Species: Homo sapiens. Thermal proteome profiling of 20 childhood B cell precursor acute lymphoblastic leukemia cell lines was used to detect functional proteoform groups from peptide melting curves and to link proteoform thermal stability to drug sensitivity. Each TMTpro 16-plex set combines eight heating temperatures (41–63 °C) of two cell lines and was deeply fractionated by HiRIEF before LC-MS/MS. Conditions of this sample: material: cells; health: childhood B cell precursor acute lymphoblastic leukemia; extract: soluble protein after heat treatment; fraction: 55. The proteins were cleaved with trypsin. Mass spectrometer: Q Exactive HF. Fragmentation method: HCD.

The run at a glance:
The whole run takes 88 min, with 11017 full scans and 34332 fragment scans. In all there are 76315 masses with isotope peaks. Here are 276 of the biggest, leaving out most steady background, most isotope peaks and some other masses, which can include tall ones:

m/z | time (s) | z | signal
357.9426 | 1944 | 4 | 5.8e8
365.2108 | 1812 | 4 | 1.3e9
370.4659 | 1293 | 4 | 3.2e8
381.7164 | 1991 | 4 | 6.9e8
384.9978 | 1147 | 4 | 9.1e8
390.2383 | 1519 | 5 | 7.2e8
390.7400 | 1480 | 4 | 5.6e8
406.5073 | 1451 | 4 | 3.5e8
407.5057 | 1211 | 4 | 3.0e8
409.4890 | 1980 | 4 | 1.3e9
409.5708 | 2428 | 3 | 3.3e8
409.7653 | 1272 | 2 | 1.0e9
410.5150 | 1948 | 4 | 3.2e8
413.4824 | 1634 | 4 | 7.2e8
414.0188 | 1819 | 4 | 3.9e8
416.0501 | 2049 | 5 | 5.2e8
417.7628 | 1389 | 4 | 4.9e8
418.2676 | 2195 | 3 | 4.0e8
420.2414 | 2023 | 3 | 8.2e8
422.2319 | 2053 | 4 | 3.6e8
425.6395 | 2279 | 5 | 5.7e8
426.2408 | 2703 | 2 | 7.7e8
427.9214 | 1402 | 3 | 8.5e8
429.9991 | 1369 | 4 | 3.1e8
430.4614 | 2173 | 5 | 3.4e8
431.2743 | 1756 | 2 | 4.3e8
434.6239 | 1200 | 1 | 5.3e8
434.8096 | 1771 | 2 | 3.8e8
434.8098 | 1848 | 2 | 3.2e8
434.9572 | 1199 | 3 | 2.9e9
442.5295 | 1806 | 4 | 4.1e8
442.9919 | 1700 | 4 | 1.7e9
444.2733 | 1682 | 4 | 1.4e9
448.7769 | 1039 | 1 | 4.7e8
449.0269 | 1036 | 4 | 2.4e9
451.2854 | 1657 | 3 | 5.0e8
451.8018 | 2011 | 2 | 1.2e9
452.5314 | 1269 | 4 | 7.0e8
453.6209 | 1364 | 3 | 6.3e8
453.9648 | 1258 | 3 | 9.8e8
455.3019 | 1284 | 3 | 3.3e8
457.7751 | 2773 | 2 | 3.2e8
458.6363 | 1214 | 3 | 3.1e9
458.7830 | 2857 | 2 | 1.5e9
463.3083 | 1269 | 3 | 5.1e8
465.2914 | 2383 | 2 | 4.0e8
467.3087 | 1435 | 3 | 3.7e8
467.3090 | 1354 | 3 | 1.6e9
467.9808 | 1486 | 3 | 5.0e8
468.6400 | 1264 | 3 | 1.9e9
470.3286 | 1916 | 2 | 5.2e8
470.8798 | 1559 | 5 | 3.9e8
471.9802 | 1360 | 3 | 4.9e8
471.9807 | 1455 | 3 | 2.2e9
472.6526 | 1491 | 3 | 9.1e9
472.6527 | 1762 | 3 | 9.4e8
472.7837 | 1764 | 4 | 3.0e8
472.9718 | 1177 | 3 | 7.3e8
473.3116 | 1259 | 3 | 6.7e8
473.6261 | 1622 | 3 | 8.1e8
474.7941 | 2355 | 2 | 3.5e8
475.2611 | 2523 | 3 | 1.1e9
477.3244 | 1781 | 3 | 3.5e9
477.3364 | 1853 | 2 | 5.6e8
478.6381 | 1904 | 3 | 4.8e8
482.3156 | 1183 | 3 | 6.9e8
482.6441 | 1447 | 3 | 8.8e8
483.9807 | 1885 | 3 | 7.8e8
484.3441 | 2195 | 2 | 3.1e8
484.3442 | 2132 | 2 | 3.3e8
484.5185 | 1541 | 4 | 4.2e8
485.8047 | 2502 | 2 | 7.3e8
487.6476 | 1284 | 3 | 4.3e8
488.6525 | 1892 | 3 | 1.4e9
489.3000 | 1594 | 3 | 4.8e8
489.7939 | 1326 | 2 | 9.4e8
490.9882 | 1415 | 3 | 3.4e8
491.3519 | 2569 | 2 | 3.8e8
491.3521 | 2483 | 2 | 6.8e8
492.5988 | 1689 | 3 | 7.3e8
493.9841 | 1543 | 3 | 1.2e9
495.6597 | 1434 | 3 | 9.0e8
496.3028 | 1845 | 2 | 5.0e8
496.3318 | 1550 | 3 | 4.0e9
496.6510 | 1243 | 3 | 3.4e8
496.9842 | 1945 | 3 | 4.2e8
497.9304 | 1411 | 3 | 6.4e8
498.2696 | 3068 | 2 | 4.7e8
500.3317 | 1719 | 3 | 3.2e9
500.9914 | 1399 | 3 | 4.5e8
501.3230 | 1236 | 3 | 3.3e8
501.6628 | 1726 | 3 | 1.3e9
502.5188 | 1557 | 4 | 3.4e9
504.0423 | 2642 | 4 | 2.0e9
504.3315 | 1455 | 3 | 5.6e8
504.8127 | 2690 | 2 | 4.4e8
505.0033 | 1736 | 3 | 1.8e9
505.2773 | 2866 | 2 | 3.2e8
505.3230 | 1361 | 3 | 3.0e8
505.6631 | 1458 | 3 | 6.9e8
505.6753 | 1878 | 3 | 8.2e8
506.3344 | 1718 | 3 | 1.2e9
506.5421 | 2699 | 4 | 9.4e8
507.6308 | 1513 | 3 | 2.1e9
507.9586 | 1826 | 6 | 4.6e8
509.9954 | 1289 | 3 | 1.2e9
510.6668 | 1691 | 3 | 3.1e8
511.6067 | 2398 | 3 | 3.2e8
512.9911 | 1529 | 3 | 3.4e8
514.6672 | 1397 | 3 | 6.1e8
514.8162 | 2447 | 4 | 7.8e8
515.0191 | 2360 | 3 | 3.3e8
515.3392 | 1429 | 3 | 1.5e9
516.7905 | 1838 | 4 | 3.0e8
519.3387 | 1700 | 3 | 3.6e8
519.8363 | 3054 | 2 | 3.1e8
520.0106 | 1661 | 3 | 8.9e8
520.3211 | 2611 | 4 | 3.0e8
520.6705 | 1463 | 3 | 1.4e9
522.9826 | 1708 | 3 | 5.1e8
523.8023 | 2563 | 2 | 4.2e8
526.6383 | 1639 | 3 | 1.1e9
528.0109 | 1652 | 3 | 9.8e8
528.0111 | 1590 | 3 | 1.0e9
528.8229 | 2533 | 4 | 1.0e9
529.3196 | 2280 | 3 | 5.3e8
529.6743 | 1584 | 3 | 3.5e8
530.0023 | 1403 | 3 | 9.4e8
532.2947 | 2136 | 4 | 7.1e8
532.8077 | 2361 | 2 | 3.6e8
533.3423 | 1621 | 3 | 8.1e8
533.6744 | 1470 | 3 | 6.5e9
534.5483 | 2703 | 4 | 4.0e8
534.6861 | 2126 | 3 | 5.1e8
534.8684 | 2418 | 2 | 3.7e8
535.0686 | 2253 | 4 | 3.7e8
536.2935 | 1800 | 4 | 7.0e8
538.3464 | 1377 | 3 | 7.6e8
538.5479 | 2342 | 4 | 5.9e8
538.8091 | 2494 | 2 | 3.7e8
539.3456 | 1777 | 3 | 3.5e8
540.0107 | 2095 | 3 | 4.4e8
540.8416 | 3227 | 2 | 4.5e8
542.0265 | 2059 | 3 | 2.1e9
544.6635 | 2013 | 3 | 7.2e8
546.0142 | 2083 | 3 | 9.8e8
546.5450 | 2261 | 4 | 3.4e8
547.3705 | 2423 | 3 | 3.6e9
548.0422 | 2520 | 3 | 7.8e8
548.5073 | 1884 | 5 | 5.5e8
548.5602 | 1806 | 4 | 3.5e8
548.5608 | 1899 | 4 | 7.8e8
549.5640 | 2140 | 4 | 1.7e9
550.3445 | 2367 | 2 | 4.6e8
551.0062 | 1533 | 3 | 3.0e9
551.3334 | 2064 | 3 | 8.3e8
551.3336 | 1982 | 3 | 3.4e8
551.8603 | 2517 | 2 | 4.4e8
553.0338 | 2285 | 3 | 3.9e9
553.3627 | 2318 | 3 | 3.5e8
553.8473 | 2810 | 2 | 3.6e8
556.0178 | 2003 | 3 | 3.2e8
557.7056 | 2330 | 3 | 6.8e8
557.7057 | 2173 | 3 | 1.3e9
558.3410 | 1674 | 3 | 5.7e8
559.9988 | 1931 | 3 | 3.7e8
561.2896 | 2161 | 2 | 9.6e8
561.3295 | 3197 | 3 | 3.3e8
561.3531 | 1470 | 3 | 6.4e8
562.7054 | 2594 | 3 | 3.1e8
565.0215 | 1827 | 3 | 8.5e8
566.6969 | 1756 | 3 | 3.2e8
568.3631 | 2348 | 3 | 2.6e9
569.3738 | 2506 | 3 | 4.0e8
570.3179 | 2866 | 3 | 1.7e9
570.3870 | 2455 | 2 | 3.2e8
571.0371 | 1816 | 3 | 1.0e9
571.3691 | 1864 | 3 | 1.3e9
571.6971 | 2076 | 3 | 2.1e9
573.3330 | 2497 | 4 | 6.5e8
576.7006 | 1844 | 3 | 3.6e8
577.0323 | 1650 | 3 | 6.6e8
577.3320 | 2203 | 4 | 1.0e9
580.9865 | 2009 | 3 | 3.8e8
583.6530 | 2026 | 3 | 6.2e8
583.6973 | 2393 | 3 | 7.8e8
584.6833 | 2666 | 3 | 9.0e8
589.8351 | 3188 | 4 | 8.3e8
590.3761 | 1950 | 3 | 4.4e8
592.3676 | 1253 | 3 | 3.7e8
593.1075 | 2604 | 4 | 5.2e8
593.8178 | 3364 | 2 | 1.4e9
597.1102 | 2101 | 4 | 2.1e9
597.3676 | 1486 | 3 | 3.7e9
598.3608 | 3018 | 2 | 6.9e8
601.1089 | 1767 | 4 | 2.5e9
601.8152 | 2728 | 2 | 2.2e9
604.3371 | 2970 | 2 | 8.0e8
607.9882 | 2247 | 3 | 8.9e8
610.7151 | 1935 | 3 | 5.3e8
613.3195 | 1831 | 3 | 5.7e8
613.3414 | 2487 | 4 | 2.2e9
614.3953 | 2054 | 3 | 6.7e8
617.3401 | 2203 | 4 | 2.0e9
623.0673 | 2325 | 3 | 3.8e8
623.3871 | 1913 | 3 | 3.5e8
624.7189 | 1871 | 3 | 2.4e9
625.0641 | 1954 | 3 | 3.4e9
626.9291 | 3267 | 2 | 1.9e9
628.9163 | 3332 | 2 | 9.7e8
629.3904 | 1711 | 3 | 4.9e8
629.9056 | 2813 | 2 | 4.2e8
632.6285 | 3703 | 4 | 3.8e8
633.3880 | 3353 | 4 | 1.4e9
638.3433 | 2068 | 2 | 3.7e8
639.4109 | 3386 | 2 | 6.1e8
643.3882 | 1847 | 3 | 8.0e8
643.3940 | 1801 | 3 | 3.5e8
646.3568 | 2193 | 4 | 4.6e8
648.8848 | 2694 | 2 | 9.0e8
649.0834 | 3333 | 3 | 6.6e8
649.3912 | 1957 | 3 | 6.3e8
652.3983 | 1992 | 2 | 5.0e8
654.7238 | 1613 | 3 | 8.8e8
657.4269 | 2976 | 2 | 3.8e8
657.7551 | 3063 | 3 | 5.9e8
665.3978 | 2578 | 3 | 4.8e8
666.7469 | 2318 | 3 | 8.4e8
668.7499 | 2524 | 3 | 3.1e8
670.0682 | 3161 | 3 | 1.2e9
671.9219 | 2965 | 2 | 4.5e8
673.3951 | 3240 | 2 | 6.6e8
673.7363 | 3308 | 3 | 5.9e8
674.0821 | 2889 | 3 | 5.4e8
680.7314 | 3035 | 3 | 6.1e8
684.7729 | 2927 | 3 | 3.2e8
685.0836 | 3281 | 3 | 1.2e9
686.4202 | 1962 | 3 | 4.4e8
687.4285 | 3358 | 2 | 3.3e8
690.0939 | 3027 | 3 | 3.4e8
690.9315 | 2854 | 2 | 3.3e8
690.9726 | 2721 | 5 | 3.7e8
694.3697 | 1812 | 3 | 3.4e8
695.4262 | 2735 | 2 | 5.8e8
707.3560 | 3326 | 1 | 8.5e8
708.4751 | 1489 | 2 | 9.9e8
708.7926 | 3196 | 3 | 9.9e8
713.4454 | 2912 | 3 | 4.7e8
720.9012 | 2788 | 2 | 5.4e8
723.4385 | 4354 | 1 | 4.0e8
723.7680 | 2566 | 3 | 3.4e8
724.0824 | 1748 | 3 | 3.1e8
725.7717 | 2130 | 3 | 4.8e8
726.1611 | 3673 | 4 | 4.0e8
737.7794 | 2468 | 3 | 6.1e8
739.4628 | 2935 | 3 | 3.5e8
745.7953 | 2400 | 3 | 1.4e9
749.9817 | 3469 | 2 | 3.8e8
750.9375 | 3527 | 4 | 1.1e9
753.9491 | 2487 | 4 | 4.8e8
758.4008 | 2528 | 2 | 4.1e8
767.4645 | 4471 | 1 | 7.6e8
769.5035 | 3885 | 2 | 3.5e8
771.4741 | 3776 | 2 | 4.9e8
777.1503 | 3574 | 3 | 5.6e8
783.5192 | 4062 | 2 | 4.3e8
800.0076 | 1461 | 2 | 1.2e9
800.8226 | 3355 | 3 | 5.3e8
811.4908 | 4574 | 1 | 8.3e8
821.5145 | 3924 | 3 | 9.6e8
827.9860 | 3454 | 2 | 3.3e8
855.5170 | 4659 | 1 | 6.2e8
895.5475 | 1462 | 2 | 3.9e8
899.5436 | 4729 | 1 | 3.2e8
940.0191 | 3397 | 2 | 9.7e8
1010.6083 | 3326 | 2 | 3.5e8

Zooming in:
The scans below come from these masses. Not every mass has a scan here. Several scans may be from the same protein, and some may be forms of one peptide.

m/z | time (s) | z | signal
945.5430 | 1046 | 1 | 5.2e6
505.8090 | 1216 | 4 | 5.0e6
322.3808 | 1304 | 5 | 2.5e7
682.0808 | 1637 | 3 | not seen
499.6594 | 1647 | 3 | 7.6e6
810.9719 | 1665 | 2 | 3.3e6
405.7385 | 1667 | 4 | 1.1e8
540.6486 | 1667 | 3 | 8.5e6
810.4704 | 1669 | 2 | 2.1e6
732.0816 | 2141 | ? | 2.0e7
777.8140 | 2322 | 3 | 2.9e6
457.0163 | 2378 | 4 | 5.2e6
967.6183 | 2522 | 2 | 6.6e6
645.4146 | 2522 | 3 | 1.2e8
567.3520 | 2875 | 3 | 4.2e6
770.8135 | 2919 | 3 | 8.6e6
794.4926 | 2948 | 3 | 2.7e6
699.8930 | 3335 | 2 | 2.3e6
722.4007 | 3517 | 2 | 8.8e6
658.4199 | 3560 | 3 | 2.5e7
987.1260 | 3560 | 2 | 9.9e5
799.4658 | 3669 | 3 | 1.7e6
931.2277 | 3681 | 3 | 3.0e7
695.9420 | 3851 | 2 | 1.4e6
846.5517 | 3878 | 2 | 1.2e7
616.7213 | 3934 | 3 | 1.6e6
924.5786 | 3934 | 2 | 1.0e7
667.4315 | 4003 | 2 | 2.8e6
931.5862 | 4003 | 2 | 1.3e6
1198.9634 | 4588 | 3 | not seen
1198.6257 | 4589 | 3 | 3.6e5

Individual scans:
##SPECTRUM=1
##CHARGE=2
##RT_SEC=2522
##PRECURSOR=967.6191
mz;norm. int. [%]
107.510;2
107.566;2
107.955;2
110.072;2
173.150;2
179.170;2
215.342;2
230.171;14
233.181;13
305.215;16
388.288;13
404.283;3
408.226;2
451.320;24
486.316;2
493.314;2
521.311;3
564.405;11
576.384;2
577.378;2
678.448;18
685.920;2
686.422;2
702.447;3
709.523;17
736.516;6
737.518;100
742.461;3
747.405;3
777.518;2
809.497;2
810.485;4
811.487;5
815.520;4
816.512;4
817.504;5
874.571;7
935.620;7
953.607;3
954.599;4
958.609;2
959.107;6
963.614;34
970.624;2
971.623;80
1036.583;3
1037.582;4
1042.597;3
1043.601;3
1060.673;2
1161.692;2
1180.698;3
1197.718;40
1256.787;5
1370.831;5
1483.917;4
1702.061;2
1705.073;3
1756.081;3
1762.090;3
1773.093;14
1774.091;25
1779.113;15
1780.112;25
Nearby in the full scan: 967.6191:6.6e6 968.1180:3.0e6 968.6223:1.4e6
Putative peptide: (+304.21)-K(+304.21)PEPPVNLK(+304.21)
Est. probability: 0.99
Also possible: none found
Matched peaks: 305.22 cleaved tag | 408.23 internal-PPVN | 451.32 y(1) | 486.32 y(6)(2+) | 521.31 internal-PPVNL | 564.41 y(2) | 678.45 y(3) | 685.92 b(7)(2+) | 686.42 b(7)(2+)+i | 709.52 a(1) | 737.52 b(1) | 742.46 b(8)(2+) | 777.52 y(4) | 874.57 y(5) | 935.62 a(3) | 954.60 y(6)-NH3 | 958.61 precursor-H2O(2+) | 959.11 precursor-NH3(2+) | 963.61 b(3) | 971.62 y(6) | 1060.67 b(4) | 1180.70 y(8)-NH3 | 1197.72 y(8) | 1256.79 b(6) | 1370.83 b(7) | 1483.92 b(8)

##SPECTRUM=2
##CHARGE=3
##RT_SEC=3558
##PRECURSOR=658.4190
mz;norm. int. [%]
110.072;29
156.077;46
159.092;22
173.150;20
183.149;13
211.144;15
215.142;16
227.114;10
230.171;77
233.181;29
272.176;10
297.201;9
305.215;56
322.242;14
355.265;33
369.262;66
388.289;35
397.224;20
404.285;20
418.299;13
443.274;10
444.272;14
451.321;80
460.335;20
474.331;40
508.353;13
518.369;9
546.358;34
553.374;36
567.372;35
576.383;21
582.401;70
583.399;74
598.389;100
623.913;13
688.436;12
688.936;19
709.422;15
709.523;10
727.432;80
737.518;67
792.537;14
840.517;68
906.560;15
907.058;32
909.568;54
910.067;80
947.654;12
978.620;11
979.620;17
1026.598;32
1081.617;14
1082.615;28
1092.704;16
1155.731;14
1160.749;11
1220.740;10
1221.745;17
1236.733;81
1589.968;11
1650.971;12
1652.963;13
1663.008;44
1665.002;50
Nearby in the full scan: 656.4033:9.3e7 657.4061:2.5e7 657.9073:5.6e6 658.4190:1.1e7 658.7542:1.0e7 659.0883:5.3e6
Putative peptide: (+304.21)-K(+304.21)PLWLEFK(+304.21)
Est. probability: 0.99
Also possible: none found
Matched peaks: 159.09 immonium W | 305.22 cleaved tag | 369.26 b(1)(2+) | 397.22 internal-PLW | 451.32 y(1) | 474.33 b(3)(2+) | 567.37 b(4)(2+) | 598.39 y(2) | 623.91 b(5)(2+) | 688.44 b(6)(2+) | 688.94 b(6)(2+)+i | 709.42 y(3)-H2O | 709.52 a(1) | 727.43 y(3) | 737.52 b(1) | 840.52 y(4) | 947.65 b(3) | 1026.60 y(5) | 1236.73 y(7)

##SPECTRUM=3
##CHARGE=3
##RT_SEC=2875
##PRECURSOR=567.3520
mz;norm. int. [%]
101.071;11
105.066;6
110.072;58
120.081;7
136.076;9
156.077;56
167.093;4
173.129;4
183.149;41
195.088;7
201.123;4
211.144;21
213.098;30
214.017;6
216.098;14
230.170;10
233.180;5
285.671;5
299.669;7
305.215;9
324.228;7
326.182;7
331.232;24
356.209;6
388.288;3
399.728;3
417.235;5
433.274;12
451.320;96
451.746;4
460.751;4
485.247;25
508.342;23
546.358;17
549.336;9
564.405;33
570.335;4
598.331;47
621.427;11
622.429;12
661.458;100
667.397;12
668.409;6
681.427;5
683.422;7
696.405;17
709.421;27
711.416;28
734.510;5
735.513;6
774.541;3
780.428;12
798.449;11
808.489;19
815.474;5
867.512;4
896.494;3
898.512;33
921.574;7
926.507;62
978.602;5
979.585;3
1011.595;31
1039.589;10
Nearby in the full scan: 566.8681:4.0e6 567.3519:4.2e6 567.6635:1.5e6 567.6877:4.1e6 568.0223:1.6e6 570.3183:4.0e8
Putative peptide: RAQEILSQLPIK(+304.21)
Est. probability: 0.99
Also possible: none found
Matched peaks: 101.07 immonium Q | 173.13 internal-LS-CO | 183.15 internal-LP-CO | 201.12 internal-LS | 211.14 internal-LP | 216.10 internal-SQ | 299.67 b(5)(2+) | 305.22 cleaved tag | 324.23 internal-LPI | 331.23 y(3)(2+) | 399.73 b(7)(2+) | 451.32 y(1) | 485.25 b(4) | 564.41 y(2) | 570.34 a(5) | 598.33 b(5) | 661.46 y(3) | 683.42 a(6) | 711.42 b(6) | 774.54 y(4) | 798.45 b(7) | 898.51 a(8) | 926.51 b(8) | 1011.60 a(9) | 1039.59 b(9)

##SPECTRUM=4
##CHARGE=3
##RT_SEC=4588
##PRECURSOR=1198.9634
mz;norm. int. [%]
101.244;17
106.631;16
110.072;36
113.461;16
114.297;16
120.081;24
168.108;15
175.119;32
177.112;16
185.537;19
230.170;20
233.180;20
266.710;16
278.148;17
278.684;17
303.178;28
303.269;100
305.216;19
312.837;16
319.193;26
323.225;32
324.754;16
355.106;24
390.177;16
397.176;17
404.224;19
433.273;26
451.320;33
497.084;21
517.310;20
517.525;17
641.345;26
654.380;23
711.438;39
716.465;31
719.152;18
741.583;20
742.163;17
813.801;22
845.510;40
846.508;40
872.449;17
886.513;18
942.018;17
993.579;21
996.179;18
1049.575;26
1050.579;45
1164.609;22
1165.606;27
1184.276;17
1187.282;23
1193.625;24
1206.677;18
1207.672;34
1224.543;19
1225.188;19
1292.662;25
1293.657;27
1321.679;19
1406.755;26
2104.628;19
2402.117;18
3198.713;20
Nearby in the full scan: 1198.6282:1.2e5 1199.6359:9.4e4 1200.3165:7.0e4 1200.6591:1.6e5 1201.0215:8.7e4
Putative peptide: (+304.21)-QGLLEFVDITATNHTNEIQDYLQQLTGAR selected as M+2
Est. probability: 0.85
Also possible: none found
Matched peaks: 110.07 immonium H | 120.08 immonium F | 175.12 y(1) | 303.18 y(3) | 305.22 cleaved tag | 404.22 y(4) | 433.27 b(1) | 517.31 y(5) | 716.47 b(4) | 845.51 b(5) | 846.51 b(5)+i | 886.51 y(8) | 1049.58 y(9) | 1050.58 y(9)+i | 1164.61 y(10) | 1165.61 y(10)+i | 1206.68 b(8) | 1207.67 b(8)+i | 1292.66 y(11) | 1293.66 y(11)+i

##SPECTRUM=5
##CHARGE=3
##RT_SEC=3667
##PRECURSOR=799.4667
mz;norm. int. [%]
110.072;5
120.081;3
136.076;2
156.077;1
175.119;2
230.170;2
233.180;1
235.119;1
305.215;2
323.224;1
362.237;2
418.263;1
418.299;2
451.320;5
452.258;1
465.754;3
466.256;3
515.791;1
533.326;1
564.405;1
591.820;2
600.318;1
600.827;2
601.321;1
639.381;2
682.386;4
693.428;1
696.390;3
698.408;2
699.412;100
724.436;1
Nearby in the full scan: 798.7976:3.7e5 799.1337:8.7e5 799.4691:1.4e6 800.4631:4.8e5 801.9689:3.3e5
Putative peptide: (+304.21)-EVYPHVSTIINIC(+57.02)LK(+304.21) selected as M+2
Est. probability: 0.90
Also possible: none found
Matched peaks: 110.07 immonium H | 136.08 immonium Y | 305.22 cleaved tag | 451.32 y(1) | 465.75 b(5)(2+) | 466.26 b(5)(2+)+i | 533.33 b(2) | 564.41 y(2) | 600.32 b(8)-H2O(2+) | 696.39 b(3) | 724.44 y(3)

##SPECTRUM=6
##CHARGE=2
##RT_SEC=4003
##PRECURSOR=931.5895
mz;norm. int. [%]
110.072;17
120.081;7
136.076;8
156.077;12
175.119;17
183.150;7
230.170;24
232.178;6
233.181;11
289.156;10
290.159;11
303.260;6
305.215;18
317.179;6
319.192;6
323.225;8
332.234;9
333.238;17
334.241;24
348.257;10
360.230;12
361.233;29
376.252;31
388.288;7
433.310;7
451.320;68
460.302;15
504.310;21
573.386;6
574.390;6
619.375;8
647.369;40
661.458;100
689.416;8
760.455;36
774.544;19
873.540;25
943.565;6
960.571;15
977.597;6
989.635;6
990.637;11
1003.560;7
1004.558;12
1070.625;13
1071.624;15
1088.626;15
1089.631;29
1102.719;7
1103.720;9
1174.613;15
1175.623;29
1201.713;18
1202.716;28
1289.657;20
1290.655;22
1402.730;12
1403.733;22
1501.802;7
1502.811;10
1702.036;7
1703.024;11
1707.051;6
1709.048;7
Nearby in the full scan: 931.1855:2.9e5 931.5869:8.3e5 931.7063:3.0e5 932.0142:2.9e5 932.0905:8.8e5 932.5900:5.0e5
Compared with scan 3, this peptide measures about 162.13 Da heavier. The peaks in common include that scan's y(1), y(3) and y(4). Moved by the same mass: scan 3's b(4) to 647.37 (b(3) here), b(5) to 760.46 (b(4) here), b(6) to 873.54 (b(5) here), b(7) to 960.57 (b(6) here), b(8) to 1088.63 (b(7) here).
Putative peptide: (+304.21)-AQE(+14.02)ILSQLPIK(+304.21)
Est. probability: 0.90
Also possible: none found
Matched peaks: 305.22 cleaved tag | 348.26 a(1) | 376.25 b(1) | 433.31 y(1)-H2O | 451.32 y(1) | 504.31 b(2) | 619.38 a(3) | 647.37 b(3) | 661.46 y(3) | 760.46 b(4) | 774.54 y(4) | 873.54 b(5) | 960.57 b(6) | 989.64 y(6) | 1070.63 b(7)-H2O | 1071.62 b(7)-H2O+i | 1088.63 b(7) | 1102.72 y(7) | 1201.71 b(8)

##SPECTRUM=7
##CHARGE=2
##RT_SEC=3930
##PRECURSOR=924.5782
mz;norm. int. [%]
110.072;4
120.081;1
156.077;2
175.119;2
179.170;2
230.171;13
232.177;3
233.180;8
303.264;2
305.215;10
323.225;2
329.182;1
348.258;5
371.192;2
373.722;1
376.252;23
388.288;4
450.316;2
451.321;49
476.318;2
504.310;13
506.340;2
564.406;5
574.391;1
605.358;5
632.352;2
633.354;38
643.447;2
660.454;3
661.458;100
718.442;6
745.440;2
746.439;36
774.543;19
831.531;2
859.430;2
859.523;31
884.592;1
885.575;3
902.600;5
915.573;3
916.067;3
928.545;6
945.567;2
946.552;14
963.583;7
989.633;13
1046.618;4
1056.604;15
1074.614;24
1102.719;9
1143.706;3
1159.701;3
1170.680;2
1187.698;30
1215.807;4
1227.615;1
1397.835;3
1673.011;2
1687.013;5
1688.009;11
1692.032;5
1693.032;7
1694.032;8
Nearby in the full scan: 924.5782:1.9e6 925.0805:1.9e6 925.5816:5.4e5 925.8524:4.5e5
Compared with scan 6, the neutral mass is about 14.02 Da lighter. The peaks in common include scan 6's b(1), b(2), y(1), y(3), y(4), y(6) and y(7). Moved by the same mass: that scan's b(3) to 633.35, b(4) to 746.44, b(5) to 859.52, b(6) to 946.55, b(7) to 1074.61.
Putative peptide: (+304.21)-AQEILSQLPIK(+304.21)
Est. probability: 0.99
Also possible: none found
Matched peaks: 305.22 cleaved tag | 329.18 internal-LSQ | 348.26 a(1) | 371.19 internal-QEI | 376.25 b(1) | 451.32 y(1) | 476.32 a(2) | 504.31 b(2) | 564.41 y(2) | 605.36 a(3) | 633.35 b(3) | 643.45 y(3)-H2O | 661.46 y(3) | 718.44 a(4) | 746.44 b(4) | 774.54 y(4) | 831.53 a(5) | 859.52 b(5) | 885.58 y(5)-NH3 | 902.60 y(5) | 915.57 precursor-H2O(2+) | 916.07 precursor-NH3(2+) | 928.55 b(6)-H2O | 946.55 b(6) | 989.63 y(6) | 1046.62 a(7) | 1056.60 b(7)-H2O | 1074.61 b(7) | 1102.72 y(7) | 1159.70 a(8) | 1170.68 b(8)-NH3 | 1187.70 b(8) | 1215.81 y(8) | 1397.84 b(10)

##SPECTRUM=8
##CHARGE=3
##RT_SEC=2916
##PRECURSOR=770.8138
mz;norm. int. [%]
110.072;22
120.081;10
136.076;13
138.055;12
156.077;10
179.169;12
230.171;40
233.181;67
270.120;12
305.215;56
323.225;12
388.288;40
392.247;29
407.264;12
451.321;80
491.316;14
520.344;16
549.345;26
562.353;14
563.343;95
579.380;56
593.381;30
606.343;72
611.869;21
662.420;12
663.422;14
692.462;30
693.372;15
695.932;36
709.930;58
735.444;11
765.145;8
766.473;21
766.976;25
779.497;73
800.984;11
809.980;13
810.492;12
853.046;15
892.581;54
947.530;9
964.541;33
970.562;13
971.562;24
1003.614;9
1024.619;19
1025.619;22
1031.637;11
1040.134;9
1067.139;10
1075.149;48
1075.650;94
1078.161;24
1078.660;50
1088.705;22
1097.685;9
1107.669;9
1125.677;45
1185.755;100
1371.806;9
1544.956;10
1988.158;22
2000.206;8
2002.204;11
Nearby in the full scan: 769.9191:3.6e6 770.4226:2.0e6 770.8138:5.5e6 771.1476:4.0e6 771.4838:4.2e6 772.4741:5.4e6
Putative peptide: (+304.21)-SVDSK(+304.21)PPVISLQK(+304.21)
Est. probability: 0.99
Also possible: none found
Matched peaks: 305.22 cleaved tag | 392.25 b(1) | 407.26 internal-PPVI | 451.32 y(1) | 491.32 b(2) | 520.34 internal-SK(+304.21) | 562.35 y(2)-NH3 | 563.34 b(5)(2+) | 579.38 y(2) | 593.38 y(8)(2+) | 606.34 b(3) | 611.87 b(6)(2+) | 692.46 y(3) | 693.37 b(4) | 709.93 b(8)(2+) | 765.15 precursor-NH3(3+) | 766.47 b(9)(2+) | 766.98 b(9)(2+)+i | 779.50 y(4) | 800.98 b(10)-H2O(2+) | 853.05 y(10)(2+) | 892.58 y(5) | 1088.71 y(7) | 1097.69 a(5) | 1107.67 b(5)-H2O | 1125.68 b(5) | 1185.76 y(8)

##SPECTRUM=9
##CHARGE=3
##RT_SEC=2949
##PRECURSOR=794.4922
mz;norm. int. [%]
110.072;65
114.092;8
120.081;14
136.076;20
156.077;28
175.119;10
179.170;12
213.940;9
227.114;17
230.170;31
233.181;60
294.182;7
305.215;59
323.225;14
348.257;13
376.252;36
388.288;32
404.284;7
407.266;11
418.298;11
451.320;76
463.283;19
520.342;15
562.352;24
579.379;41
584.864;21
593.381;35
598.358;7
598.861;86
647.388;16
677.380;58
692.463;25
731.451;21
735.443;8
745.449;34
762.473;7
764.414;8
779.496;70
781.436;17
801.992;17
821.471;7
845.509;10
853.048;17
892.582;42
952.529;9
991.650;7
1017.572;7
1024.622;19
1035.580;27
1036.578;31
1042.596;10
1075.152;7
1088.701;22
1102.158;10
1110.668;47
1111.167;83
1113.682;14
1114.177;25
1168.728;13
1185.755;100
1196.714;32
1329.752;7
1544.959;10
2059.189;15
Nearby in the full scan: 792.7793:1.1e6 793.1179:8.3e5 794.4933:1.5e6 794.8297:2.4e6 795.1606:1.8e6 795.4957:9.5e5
Relative to scan 8, this peptide measures about 71.04 Da heavier. Recurring here: scan 8's y(2), y(3), y(4), y(5), y(7), y(8), y(8)(2+) and y(10)(2+). Moved by the same mass: that scan's b(1) to 463.28 (b(2) here), b(2) to 562.35 (b(3) here), b(3) to 677.38 (b(4) here), b(4) to 764.41 (b(5) here), b(5) to 1196.71 (b(6) here).
Putative peptide: (+304.21)-ASVDSK(+304.21)PPVISLQK(+304.21)
Est. probability: 0.99
Also possible: none found
Matched peaks: 294.18 internal-PPV | 305.22 cleaved tag | 348.26 a(1) | 376.25 b(1) | 407.27 internal-PPVI | 451.32 y(1) | 463.28 b(2) | 520.34 internal-SK(+304.21) | 562.35 b(3) | 579.38 y(2) | 584.86 y(8)-NH3(2+) | 593.38 y(8)(2+) | 598.86 b(6)(2+) | 647.39 b(7)(2+) | 677.38 b(4) | 692.46 y(3) | 745.45 b(9)(2+) | 762.47 y(4)-NH3 | 764.41 b(5) | 779.50 y(4) | 801.99 b(10)(2+) | 845.51 b(11)(2+) | 853.05 y(10)(2+) | 892.58 y(5) | 991.65 y(6) | 1088.70 y(7) | 1168.73 y(8)-NH3 | 1185.76 y(8) | 1196.71 b(6)

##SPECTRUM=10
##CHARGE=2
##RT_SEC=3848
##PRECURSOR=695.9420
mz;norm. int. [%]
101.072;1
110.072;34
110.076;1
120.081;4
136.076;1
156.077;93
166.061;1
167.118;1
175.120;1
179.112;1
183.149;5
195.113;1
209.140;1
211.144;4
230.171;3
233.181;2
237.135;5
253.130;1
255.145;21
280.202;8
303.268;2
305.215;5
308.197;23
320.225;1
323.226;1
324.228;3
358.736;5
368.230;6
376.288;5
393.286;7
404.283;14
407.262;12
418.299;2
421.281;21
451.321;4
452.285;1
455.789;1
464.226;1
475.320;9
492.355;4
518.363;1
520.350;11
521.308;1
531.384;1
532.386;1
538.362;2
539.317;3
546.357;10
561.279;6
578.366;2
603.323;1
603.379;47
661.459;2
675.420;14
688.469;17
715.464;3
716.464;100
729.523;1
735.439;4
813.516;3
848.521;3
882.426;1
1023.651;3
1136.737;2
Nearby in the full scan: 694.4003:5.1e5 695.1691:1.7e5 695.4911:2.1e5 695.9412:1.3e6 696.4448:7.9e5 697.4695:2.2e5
Putative peptide: (+304.21)-VAAGLPPILVH
Est. probability: 0.99
Also possible: none found
Matched peaks: 110.07 immonium H | 156.08 y(1) | 167.12 internal-PP-CO | 183.15 internal-LP-CO | 195.11 internal-PP | 211.14 internal-LP | 237.14 y(2)-H2O | 255.15 y(2) | 305.22 cleaved tag | 308.20 internal-LPP | 324.23 internal-PIL | 368.23 y(3) | 376.29 a(1) | 404.28 b(1) | 421.28 internal-LPPI | 475.32 b(2) | 518.36 a(3) | 520.35 internal-PPILV | 546.36 b(3) | 578.37 y(5) | 603.38 b(4) | 675.42 y(6) | 688.47 a(5) | 716.46 b(5) | 813.52 b(6) | 1023.65 b(8) | 1136.74 b(9)

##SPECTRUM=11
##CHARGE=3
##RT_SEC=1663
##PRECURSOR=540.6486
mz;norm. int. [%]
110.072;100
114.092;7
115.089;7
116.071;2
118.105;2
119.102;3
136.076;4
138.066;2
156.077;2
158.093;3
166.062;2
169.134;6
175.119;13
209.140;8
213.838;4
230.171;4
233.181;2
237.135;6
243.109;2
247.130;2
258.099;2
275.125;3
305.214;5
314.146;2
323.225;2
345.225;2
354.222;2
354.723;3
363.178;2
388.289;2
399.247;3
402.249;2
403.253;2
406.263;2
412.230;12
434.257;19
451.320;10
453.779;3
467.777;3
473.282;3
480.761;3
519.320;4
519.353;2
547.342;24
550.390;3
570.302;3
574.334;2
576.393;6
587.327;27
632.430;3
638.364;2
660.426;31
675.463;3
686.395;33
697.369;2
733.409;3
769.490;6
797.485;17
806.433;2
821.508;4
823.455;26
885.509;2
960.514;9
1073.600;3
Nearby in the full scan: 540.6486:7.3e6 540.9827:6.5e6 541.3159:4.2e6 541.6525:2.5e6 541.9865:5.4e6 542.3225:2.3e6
Putative peptide: (+304.21)-EILHHVNQAVR
Est. probability: 0.99
Also possible: none found
Matched peaks: 110.07 immonium H | 158.09 y(1)-NH3 | 175.12 y(1) | 209.14 internal-HV-CO | 237.14 internal-HV | 243.11 internal-NQ | 247.13 internal-HH-CO | 275.13 internal-HH | 305.21 cleaved tag | 314.15 internal-NQA | 345.23 y(3) | 399.25 b(4)(2+) | 406.26 a(1) | 412.23 y(7)(2+) | 434.26 b(1) | 467.78 b(5)(2+) | 473.28 y(4) | 480.76 y(8)(2+) | 519.35 a(2) | 547.34 b(2) | 570.30 y(5)-NH3 | 574.33 b(7)(2+) | 587.33 y(5) | 632.43 a(3) | 638.36 b(8)(2+) | 660.43 b(3) | 686.40 y(6) | 769.49 a(4) | 797.49 b(4) | 806.43 y(7)-NH3 | 823.46 y(7) | 960.51 y(8) | 1073.60 y(9)

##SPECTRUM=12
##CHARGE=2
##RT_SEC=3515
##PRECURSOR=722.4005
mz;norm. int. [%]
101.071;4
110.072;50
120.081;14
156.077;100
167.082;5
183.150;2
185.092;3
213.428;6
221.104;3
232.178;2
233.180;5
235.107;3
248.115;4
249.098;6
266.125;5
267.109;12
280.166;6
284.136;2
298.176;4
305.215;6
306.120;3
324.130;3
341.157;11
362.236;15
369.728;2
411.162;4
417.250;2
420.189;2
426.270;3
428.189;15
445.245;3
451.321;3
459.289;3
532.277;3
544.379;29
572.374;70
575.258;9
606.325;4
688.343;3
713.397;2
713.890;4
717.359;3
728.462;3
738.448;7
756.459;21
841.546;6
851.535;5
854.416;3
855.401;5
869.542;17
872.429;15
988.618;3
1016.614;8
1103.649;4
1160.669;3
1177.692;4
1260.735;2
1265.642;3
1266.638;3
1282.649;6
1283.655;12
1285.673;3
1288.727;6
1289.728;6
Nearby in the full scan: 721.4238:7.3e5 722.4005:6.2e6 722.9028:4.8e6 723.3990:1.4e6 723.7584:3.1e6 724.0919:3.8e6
Putative peptide: (+304.21)-GPIPSLFSGQH
Est. probability: 0.99
Also possible: none found
Matched peaks: 101.07 immonium Q | 110.07 immonium H | 120.08 immonium F | 156.08 y(1) | 167.08 internal-PS-H2O | 185.09 internal-PS | 235.11 internal-FS | 266.13 y(2)-H2O | 267.11 y(2)-NH3 | 280.17 internal-IPS-H2O | 284.14 y(2) | 298.18 internal-IPS | 305.22 cleaved tag | 324.13 y(3)-NH3 | 341.16 y(3) | 362.24 b(1) | 411.16 y(4)-NH3 | 420.19 internal-FSGQ | 428.19 y(4) | 445.25 internal-PSLF | 459.29 b(2) | 532.28 internal-PSLFS | 544.38 a(3) | 572.37 b(3) | 575.26 y(5) | 688.34 y(6) | 713.40 precursor-H2O(2+) | 713.89 precursor-NH3(2+) | 728.46 a(5) | 738.45 b(5)-H2O | 756.46 b(5) | 841.55 a(6) | 851.54 b(6)-H2O | 854.42 y(8)-H2O | 855.40 y(8)-NH3 | 869.54 b(6) | 872.43 y(8) | 988.62 a(7) | 1016.61 b(7) | 1103.65 b(8) | 1160.67 b(9) | 1260.74 a(10) | 1288.73 b(10) | 1289.73 b(10)+i

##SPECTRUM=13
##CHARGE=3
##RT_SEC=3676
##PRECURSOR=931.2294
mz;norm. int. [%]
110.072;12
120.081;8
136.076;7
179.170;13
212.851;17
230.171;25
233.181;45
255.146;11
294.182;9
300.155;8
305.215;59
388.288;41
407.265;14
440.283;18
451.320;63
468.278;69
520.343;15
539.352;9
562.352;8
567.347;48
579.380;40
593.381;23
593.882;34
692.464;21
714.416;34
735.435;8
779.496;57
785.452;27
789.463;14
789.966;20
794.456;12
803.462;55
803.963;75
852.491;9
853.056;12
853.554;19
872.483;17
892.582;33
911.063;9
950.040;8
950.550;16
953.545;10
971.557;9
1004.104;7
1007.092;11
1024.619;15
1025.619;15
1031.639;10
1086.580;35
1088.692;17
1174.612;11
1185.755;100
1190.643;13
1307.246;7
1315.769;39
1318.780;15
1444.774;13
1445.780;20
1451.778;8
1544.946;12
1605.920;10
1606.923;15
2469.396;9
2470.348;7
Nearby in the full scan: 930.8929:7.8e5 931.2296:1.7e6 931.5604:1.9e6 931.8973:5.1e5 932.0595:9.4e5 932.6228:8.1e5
Putative peptide: (+304.21)-YVFASVDSK(+304.21)PPVISLQK(+304.21) selected as M+1
Est. probability: 0.99
Also possible: none found
Matched peaks: 120.08 immonium F | 136.08 immonium Y | 294.18 internal-PPV | 305.22 cleaved tag | 407.27 internal-PPVI | 440.28 a(1) | 451.32 y(1) | 468.28 b(1) | 520.34 internal-SK(+304.21) | 539.35 a(2) | 562.35 y(2)-NH3 | 567.35 b(2) | 579.38 y(2) | 593.38 y(8)(2+) | 593.88 y(8)(2+)+i | 692.46 y(3) | 714.42 b(3) | 779.50 y(4) | 785.45 b(4) | 794.46 b(9)-H2O(2+) | 803.46 b(9)(2+) | 803.96 b(9)(2+)+i | 853.06 y(10)(2+) | 853.55 y(10)(2+)+i | 872.48 b(5) | 892.58 y(5) | 950.04 b(12)(2+) | 950.55 b(12)(2+)+i | 953.55 b(6)-H2O | 971.56 b(6) | 1086.58 b(7) | 1088.69 y(7) | 1185.76 y(8) | 1605.92 b(9) | 1606.92 b(9)+i

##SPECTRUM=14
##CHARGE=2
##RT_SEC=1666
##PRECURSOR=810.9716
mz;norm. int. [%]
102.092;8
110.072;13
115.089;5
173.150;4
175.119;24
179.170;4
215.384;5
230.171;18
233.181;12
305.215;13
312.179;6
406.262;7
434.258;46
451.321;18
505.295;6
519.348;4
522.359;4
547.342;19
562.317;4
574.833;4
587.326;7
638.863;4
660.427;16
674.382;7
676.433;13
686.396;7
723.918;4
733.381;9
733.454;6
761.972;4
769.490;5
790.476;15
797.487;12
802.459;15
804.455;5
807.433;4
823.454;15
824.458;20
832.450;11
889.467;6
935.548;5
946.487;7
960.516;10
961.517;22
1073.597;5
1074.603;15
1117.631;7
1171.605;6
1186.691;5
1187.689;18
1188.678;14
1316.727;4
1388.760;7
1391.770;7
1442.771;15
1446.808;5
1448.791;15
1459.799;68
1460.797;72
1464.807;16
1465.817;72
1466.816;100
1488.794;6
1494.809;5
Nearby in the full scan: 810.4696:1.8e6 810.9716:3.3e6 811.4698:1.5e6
Putative peptide: (+304.21)-EILHHVNQAVR selected as M+1
Est. probability: 0.99
Also possible: none found
Matched peaks: 110.07 immonium H | 175.12 y(1) | 305.22 cleaved tag | 406.26 a(1) | 434.26 b(1) | 519.35 a(2) | 547.34 b(2) | 587.33 y(5) | 660.43 b(3) | 686.40 y(6) | 769.49 a(4) | 797.49 b(4) | 823.45 y(7) | 824.46 y(7)+i | 960.52 y(8) | 961.52 y(8)+i | 1073.60 y(9) | 1074.60 y(9)+i | 1186.69 y(10) | 1187.69 y(10)+i

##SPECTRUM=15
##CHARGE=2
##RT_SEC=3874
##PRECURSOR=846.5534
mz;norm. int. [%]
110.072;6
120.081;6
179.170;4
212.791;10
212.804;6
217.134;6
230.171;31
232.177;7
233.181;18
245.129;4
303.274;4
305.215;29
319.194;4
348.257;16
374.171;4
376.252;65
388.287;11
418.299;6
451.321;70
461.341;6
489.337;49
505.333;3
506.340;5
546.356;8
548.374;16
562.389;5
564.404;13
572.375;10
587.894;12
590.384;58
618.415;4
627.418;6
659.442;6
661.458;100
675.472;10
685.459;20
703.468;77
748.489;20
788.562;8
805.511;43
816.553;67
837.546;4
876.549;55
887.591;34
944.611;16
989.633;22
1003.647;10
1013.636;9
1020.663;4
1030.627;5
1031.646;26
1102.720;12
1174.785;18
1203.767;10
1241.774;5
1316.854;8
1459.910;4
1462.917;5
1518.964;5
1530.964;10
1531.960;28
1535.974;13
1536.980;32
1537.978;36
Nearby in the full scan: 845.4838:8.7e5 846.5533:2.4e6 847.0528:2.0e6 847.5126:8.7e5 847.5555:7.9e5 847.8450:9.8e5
Putative peptide: (+304.21)-ALTLIAGSPLK(+304.21)
Est. probability: 0.99
Also possible: none found
Matched peaks: 305.22 cleaved tag | 348.26 a(1) | 376.25 b(1) | 451.32 y(1) | 461.34 a(2) | 489.34 b(2) | 562.39 a(3) | 564.40 y(2) | 572.38 b(3)-H2O | 590.38 b(3) | 661.46 y(3) | 675.47 a(4) | 685.46 b(4)-H2O | 703.47 b(4) | 748.49 y(4) | 788.56 a(5) | 805.51 y(5) | 816.55 b(5) | 837.55 precursor-H2O(2+) | 876.55 y(6) | 887.59 b(6) | 944.61 b(7) | 989.63 y(7) | 1003.65 a(8) | 1013.64 b(8)-H2O | 1031.65 b(8) | 1102.72 y(8) | 1203.77 y(9) | 1241.77 b(10) | 1316.85 y(10)

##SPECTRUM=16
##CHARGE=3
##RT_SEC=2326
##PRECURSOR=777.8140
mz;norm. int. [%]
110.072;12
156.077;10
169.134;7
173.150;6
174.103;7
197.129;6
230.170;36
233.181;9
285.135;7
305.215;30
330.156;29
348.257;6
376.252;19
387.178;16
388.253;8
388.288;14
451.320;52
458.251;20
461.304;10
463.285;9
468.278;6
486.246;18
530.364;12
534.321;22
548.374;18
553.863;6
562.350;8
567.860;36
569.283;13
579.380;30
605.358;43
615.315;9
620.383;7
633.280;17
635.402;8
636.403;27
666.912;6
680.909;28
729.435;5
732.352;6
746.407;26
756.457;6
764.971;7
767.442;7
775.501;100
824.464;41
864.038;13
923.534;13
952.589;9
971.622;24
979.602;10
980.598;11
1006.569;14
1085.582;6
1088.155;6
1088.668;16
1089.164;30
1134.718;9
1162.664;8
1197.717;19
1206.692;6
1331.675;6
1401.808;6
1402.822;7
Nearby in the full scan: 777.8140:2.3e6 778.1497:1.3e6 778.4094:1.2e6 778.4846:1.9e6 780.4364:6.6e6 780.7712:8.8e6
Putative peptide: (+304.21)-ASAAPK(+304.21)PEPVPVQK(+304.21)
Est. probability: 0.99
Also possible: none found
Matched peaks: 169.13 internal-PV-CO | 197.13 internal-PV | 305.22 cleaved tag | 348.26 a(1) | 376.25 b(1) | 388.25 y(4)(2+) | 451.32 y(1) | 463.29 b(2) | 530.36 internal-PK(+304.21) | 534.32 b(3) | 562.35 y(2)-NH3 | 567.86 b(6)(2+) | 579.38 y(2) | 605.36 b(4) | 680.91 b(8)(2+) | 729.44 b(9)(2+) | 756.46 internal-PK(+304.21)PE | 775.50 y(4) | 864.04 y(10)(2+) | 971.62 y(6) | 1134.72 b(6) | 1197.72 y(8)

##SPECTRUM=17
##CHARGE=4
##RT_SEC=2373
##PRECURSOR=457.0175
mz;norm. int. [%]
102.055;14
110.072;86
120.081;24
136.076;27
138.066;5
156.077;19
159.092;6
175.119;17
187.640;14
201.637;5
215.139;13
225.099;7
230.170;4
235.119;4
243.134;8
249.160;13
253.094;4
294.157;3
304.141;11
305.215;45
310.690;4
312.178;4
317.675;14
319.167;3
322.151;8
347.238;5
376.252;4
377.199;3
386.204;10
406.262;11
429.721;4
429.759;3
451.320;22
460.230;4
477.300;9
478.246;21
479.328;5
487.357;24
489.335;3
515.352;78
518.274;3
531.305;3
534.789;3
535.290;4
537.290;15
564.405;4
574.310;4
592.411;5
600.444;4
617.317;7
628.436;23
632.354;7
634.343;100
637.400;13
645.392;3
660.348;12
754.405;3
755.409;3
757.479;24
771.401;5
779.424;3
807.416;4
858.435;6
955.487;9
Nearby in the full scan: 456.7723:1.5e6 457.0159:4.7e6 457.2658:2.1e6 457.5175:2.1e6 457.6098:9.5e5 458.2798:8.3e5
Putative peptide: (+304.21)-PLLELPSHPPQHR
Est. probability: 0.99
Also possible: none found
Matched peaks: 102.06 immonium E | 110.07 immonium H | 175.12 y(1) | 215.14 internal-LE-CO | 225.10 internal-SH | 235.12 internal-HP | 243.13 internal-LE | 304.14 internal-PSH-H2O | 305.22 cleaved tag | 312.18 y(2) | 317.68 y(5)(2+) | 319.17 y(8)(3+) | 322.15 internal-PSH | 386.20 y(6)(2+) | 429.72 y(7)(2+) | 460.23 internal-HPPQ | 478.25 y(8)(2+) | 487.36 a(2) | 515.35 b(2) | 534.79 y(9)(2+) | 535.29 y(9)(2+)+i | 537.29 y(4) | 600.44 a(3) | 617.32 y(5)-NH3 | 628.44 b(3) | 634.34 y(5) | 757.48 b(4) | 771.40 y(6) | 858.44 y(7) | 955.49 y(8)

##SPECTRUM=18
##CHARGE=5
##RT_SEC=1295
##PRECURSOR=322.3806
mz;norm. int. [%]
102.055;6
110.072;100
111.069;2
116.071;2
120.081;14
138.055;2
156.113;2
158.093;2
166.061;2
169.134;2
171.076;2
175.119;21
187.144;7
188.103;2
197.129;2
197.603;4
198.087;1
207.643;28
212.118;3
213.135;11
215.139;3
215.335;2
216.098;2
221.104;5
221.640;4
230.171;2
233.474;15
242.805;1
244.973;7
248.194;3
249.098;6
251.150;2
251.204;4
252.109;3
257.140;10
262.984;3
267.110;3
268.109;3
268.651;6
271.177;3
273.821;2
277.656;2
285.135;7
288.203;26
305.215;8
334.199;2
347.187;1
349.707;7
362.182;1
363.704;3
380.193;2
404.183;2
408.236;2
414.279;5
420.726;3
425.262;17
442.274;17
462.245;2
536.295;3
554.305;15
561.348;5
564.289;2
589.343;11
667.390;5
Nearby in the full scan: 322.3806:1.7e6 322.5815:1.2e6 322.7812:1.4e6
Putative peptide: (+304.21)-HFHNTLEHLR
Est. probability: 0.99
Also possible: none found
Matched peaks: 102.06 immonium E | 110.07 immonium H | 120.08 immonium F | 158.09 y(1)-NH3 | 175.12 y(1) | 187.14 internal-TL-CO | 188.10 internal-NT-CO | 197.13 internal-TL-H2O | 198.09 internal-NT-H2O | 213.14 y(3)(2+) | 215.14 internal-TL | 216.10 internal-NT | 221.64 b(1)(2+) | 242.81 b(3)(3+) | 249.10 internal-EH-H2O | 251.15 internal-HL | 252.11 internal-HN | 257.14 internal-FH-CO | 267.11 internal-EH | 268.65 y(4)-H2O(2+) | 271.18 y(2)-NH3 | 277.66 y(4)(2+) | 285.14 internal-FH | 288.20 y(2) | 305.22 cleaved tag | 334.20 y(5)(2+) | 362.18 internal-LEH-H2O | 363.70 b(3)(2+) | 380.19 internal-LEH | 408.24 y(3)-NH3 | 414.28 a(1) | 420.73 b(4)(2+) | 425.26 y(3) | 442.27 b(1) | 462.25 b(5)-H2O(2+) | 536.30 y(4)-H2O | 554.31 y(4) | 561.35 a(2) | 589.34 b(2) | 667.39 y(5)

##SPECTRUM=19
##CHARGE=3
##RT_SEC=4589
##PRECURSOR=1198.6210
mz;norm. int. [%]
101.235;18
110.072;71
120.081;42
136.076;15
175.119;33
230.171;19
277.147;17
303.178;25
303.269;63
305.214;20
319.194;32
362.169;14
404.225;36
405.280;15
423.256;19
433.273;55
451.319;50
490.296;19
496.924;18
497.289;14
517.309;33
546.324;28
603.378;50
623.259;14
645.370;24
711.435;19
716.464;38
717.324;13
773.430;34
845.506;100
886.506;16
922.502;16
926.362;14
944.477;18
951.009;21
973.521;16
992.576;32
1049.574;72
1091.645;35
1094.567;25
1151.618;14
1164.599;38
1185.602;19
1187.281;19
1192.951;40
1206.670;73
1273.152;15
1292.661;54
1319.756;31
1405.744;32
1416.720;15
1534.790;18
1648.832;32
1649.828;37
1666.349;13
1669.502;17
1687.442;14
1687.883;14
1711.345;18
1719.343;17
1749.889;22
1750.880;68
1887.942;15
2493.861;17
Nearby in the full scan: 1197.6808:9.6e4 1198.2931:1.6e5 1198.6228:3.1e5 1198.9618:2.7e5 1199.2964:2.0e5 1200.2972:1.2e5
Putative peptide: (+304.21)-QGLLEFVDITATNHTN(+0.98)EIQDYLQQLTGAR
Est. probability: 0.85
Also possible: none found
Matched peaks: 110.07 immonium H | 120.08 immonium F | 136.08 immonium Y | 175.12 y(1) | 303.18 y(3) | 305.21 cleaved tag | 362.17 internal-FVD | 404.23 y(4) | 405.28 a(1) | 433.27 b(1) | 490.30 b(2) | 517.31 y(5) | 603.38 b(3) | 645.37 y(6) | 716.46 b(4) | 773.43 y(7) | 845.51 b(5) | 886.51 y(8) | 922.50 b(14)(2+) | 944.48 y(16)(2+) | 992.58 b(6) | 1049.57 y(9) | 1091.65 b(7) | 1164.60 y(10) | 1185.60 y(21)-H2O(2+) | 1192.95 precursor-NH3(3+) | 1206.67 b(8) | 1273.15 b(20)(2+) | 1292.66 y(11) | 1319.76 b(9) | 1405.74 y(12) | 1534.79 y(13) | 1649.83 y(14) | 1666.35 b(27)-NH3(2+) | 1750.88 y(15) | 1887.94 y(16)

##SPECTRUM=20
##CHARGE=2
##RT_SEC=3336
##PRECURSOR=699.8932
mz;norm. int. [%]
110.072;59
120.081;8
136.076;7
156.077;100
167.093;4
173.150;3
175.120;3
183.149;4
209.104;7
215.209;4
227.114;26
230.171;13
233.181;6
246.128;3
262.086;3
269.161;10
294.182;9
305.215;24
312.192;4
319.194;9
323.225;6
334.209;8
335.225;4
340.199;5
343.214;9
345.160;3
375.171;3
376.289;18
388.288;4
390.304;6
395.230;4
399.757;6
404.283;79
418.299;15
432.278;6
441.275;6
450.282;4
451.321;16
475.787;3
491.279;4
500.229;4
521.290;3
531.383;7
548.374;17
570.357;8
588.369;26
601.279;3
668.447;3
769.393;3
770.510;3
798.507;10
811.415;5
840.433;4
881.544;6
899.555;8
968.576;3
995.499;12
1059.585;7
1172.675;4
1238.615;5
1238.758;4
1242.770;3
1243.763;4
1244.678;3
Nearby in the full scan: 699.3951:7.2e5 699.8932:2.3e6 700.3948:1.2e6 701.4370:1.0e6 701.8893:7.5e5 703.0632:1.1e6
Putative peptide: (+304.21)-VPSPLTC(+57.02)LAH
Est. probability: 0.99
Also possible: none found
Matched peaks: 110.07 immonium H | 156.08 y(1) | 209.10 y(2)-H2O | 227.11 y(2) | 262.09 internal-TC(+57.02) | 294.18 internal-PLT-H2O | 305.22 cleaved tag | 312.19 internal-PLT | 340.20 y(3) | 345.16 internal-C(+57.02)LA | 375.17 internal-LTC(+57.02) | 376.29 a(1) | 395.23 internal-PSPL | 404.28 b(1) | 500.23 y(4) | 570.36 b(3)-H2O | 588.37 b(3) | 601.28 y(5) | 770.51 a(5) | 798.51 b(5) | 811.42 y(7) | 881.54 b(6)-H2O | 899.56 b(6) | 995.50 y(9) | 1059.59 b(7) | 1172.68 b(8)

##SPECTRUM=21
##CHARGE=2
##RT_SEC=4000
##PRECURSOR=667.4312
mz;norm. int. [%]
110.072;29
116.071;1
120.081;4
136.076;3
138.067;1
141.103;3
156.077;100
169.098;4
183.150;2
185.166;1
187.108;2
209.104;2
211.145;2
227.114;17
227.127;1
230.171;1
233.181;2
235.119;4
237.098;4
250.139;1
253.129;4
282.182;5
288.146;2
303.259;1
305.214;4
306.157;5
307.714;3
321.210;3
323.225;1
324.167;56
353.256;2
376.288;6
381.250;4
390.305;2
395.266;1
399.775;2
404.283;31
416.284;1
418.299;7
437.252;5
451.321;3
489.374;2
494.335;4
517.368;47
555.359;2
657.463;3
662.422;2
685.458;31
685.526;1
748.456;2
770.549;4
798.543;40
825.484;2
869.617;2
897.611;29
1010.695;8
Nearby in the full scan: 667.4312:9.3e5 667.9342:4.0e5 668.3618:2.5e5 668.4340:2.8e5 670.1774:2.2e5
Putative peptide: (+304.21)-VLPALVIPAH
Est. probability: 0.99
Also possible: none found
Matched peaks: 110.07 immonium H | 138.07 y(1)-H2O | 141.10 internal-PA-CO | 156.08 y(1) | 169.10 internal-PA | 183.15 internal-LP-CO | 209.10 y(2)-H2O | 211.15 internal-LP | 227.11 y(2) | 282.18 internal-LPA | 305.21 cleaved tag | 306.16 y(3)-H2O | 324.17 y(3) | 376.29 a(1) | 381.25 internal-PALV | 395.27 internal-LPAL | 404.28 b(1) | 437.25 y(4) | 489.37 a(2) | 494.34 internal-PALVI | 517.37 b(2) | 657.46 a(4) | 685.46 b(4) | 770.55 a(5) | 798.54 b(5) | 869.62 a(6) | 897.61 b(6) | 1010.70 b(7)

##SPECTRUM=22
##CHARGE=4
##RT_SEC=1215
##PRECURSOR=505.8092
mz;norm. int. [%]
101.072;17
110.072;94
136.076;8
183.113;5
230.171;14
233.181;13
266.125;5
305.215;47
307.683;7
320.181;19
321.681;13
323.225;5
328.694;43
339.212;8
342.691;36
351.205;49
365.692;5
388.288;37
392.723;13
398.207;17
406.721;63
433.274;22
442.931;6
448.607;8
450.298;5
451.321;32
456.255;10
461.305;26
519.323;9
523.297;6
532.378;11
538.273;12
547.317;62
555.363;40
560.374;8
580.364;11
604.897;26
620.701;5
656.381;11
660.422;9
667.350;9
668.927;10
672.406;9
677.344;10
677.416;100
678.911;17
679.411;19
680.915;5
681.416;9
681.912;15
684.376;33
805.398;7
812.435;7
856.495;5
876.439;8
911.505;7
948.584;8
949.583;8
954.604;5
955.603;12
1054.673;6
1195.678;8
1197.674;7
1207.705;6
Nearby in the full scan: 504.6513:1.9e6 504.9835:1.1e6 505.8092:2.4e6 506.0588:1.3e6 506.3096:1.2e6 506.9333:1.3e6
Putative peptide: (+304.21)-QNHQVK(+304.21)PEK(+304.21)
Est. probability: 0.99
Also possible: none found
Matched peaks: 101.07 immonium Q | 110.07 immonium H | 266.13 internal-HQ | 305.22 cleaved tag | 339.21 y(3)(2+) | 342.69 b(3)(2+) | 398.21 b(4)-NH3(2+) | 406.72 b(4)(2+) | 433.27 b(1) | 448.61 b(6)(3+) | 451.32 y(1) | 456.26 b(5)(2+) | 519.32 a(2) | 532.38 internal-VK(+304.21) | 547.32 b(2) | 555.36 y(4)(2+) | 580.36 y(2) | 604.90 y(5)(2+) | 656.38 a(3) | 667.35 b(3)-NH3 | 668.93 y(6)(2+) | 672.41 b(6)(2+) | 677.42 y(3) | 684.38 b(3) | 812.44 b(4) | 911.51 b(5)

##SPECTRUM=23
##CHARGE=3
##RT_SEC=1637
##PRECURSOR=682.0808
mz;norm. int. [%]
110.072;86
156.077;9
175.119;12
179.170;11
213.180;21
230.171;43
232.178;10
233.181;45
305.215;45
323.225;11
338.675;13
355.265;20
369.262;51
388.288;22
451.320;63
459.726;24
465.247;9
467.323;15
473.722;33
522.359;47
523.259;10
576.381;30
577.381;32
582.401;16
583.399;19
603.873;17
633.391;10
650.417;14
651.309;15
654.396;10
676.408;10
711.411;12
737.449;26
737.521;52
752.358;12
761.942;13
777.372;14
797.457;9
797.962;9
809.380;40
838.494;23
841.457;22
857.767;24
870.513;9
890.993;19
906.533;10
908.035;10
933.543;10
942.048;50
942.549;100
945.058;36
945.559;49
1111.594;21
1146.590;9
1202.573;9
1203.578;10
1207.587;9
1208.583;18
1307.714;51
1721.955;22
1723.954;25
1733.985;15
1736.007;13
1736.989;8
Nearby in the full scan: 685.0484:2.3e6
Putative peptide: (+304.21)-K(+304.21)PVGSETSQAK(+304.21)
Est. probability: 0.99
Also possible: none found
Matched peaks: 305.22 cleaved tag | 369.26 b(1)(2+) | 451.32 y(1) | 467.32 b(3)(2+) | 522.36 y(2) | 603.87 b(6)(2+) | 633.39 y(3)-NH3 | 650.42 y(3) | 654.40 b(7)(2+) | 676.41 precursor-NH3(3+) | 737.45 y(4) | 737.52 b(1) | 761.94 b(9)(2+) | 797.46 b(10)(2+) | 797.96 b(10)(2+)+i | 838.49 y(5) | 1111.59 y(8) | 1307.71 y(10)

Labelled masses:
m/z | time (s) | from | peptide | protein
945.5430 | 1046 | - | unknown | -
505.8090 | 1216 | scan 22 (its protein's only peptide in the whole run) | (+304.21)-QNHQVK(+304.21)PEK(+304.21) | CENPE (rests on one peptide)
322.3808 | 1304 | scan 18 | (+304.21)-HFHNTLEHLR | VPS35
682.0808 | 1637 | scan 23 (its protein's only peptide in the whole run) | (+304.21)-K(+304.21)PVGSETSQAK(+304.21) | CCDC66 (rests on one peptide)
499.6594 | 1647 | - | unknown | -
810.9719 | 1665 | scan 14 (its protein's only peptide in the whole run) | (+304.21)-EILHHVNQAVR selected as M+1 | ARHGEF1 (rests on one peptide)
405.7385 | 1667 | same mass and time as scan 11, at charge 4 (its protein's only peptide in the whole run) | (+304.21)-EILHHVNQAVR | ARHGEF1 (rests on one peptide)
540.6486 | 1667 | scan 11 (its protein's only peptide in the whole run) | (+304.21)-EILHHVNQAVR | ARHGEF1 (rests on one peptide)
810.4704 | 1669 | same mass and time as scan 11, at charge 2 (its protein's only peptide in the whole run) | (+304.21)-EILHHVNQAVR | ARHGEF1 (rests on one peptide)
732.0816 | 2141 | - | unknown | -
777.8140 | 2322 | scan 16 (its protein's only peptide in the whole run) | (+304.21)-ASAAPK(+304.21)PEPVPVQK(+304.21) | PDLIM5 (rests on one peptide)
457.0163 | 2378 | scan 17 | (+304.21)-PLLELPSHPPQHR | DIDO1
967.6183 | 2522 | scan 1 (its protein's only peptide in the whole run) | (+304.21)-K(+304.21)PEPPVNLK(+304.21) | SPAG9 (rests on one peptide)
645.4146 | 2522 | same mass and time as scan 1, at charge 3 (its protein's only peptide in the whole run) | (+304.21)-K(+304.21)PEPPVNLK(+304.21) | SPAG9 (rests on one peptide)
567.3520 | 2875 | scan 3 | RAQEILSQLPIK(+304.21) | GLRX
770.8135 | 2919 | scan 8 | (+304.21)-SVDSK(+304.21)PPVISLQK(+304.21) | ARHGEF18
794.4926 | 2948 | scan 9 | (+304.21)-ASVDSK(+304.21)PPVISLQK(+304.21) | ARHGEF18
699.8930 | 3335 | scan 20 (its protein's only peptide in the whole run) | (+304.21)-VPSPLTC(+57.02)LAH | KBTBD6 (rests on one peptide)
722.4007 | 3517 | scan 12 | (+304.21)-GPIPSLFSGQH | DIDO1
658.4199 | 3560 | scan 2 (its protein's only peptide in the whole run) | (+304.21)-K(+304.21)PLWLEFK(+304.21) | PIK3CG (rests on one peptide)
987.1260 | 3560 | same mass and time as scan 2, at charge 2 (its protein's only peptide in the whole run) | (+304.21)-K(+304.21)PLWLEFK(+304.21) | PIK3CG (rests on one peptide)
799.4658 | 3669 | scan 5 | (+304.21)-EVYPHVSTIINIC(+57.02)LK(+304.21) selected as M+2 | CAND1
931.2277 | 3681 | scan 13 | (+304.21)-YVFASVDSK(+304.21)PPVISLQK(+304.21) selected as M+1 | ARHGEF18
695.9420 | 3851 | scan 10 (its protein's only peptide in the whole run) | (+304.21)-VAAGLPPILVH | SCLY (rests on one peptide)
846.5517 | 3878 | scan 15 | (+304.21)-ALTLIAGSPLK(+304.21) | CAND1
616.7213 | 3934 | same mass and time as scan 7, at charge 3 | (+304.21)-AQEILSQLPIK(+304.21) | GLRX
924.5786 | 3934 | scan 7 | (+304.21)-AQEILSQLPIK(+304.21) | GLRX
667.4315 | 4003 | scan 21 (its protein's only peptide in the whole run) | (+304.21)-VLPALVIPAH | FAM171A1 (rests on one peptide)
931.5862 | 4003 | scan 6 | (+304.21)-AQE(+14.02)ILSQLPIK(+304.21) | GLRX
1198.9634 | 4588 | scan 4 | (+304.21)-QGLLEFVDITATNHTNEIQDYLQQLTGAR selected as M+2 | GLRX
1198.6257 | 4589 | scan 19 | (+304.21)-QGLLEFVDITATNHTN(+0.98)EIQDYLQQLTGAR | GLRX

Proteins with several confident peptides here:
- Scans 3, 4, 6, 7 and 19: 3 peptides of Glutaredoxin-1 (GLRX, P35754). These scans cover residues 28-68 of its 106 residues.
- Scans 5 and 15: 2 peptides of Cullin-associated NEDD8-dissociated protein 1 (CAND1, Q86VP6). These scans cover residues 289-303 and 631-641 of its 1230 residues.
- Scans 8, 9 and 13: 3 peptides of Rho guanine nucleotide exchange factor 18 (ARHGEF18, Q6ZSZ5). These scans cover residues 722-738 of its 1361 residues.
- Scans 12 and 17: 2 peptides of Death-inducer obliterator 1 (DIDO1, Q9BTC0). These scans cover residues 1805-1815 and 2025-2037 of its 2240 residues.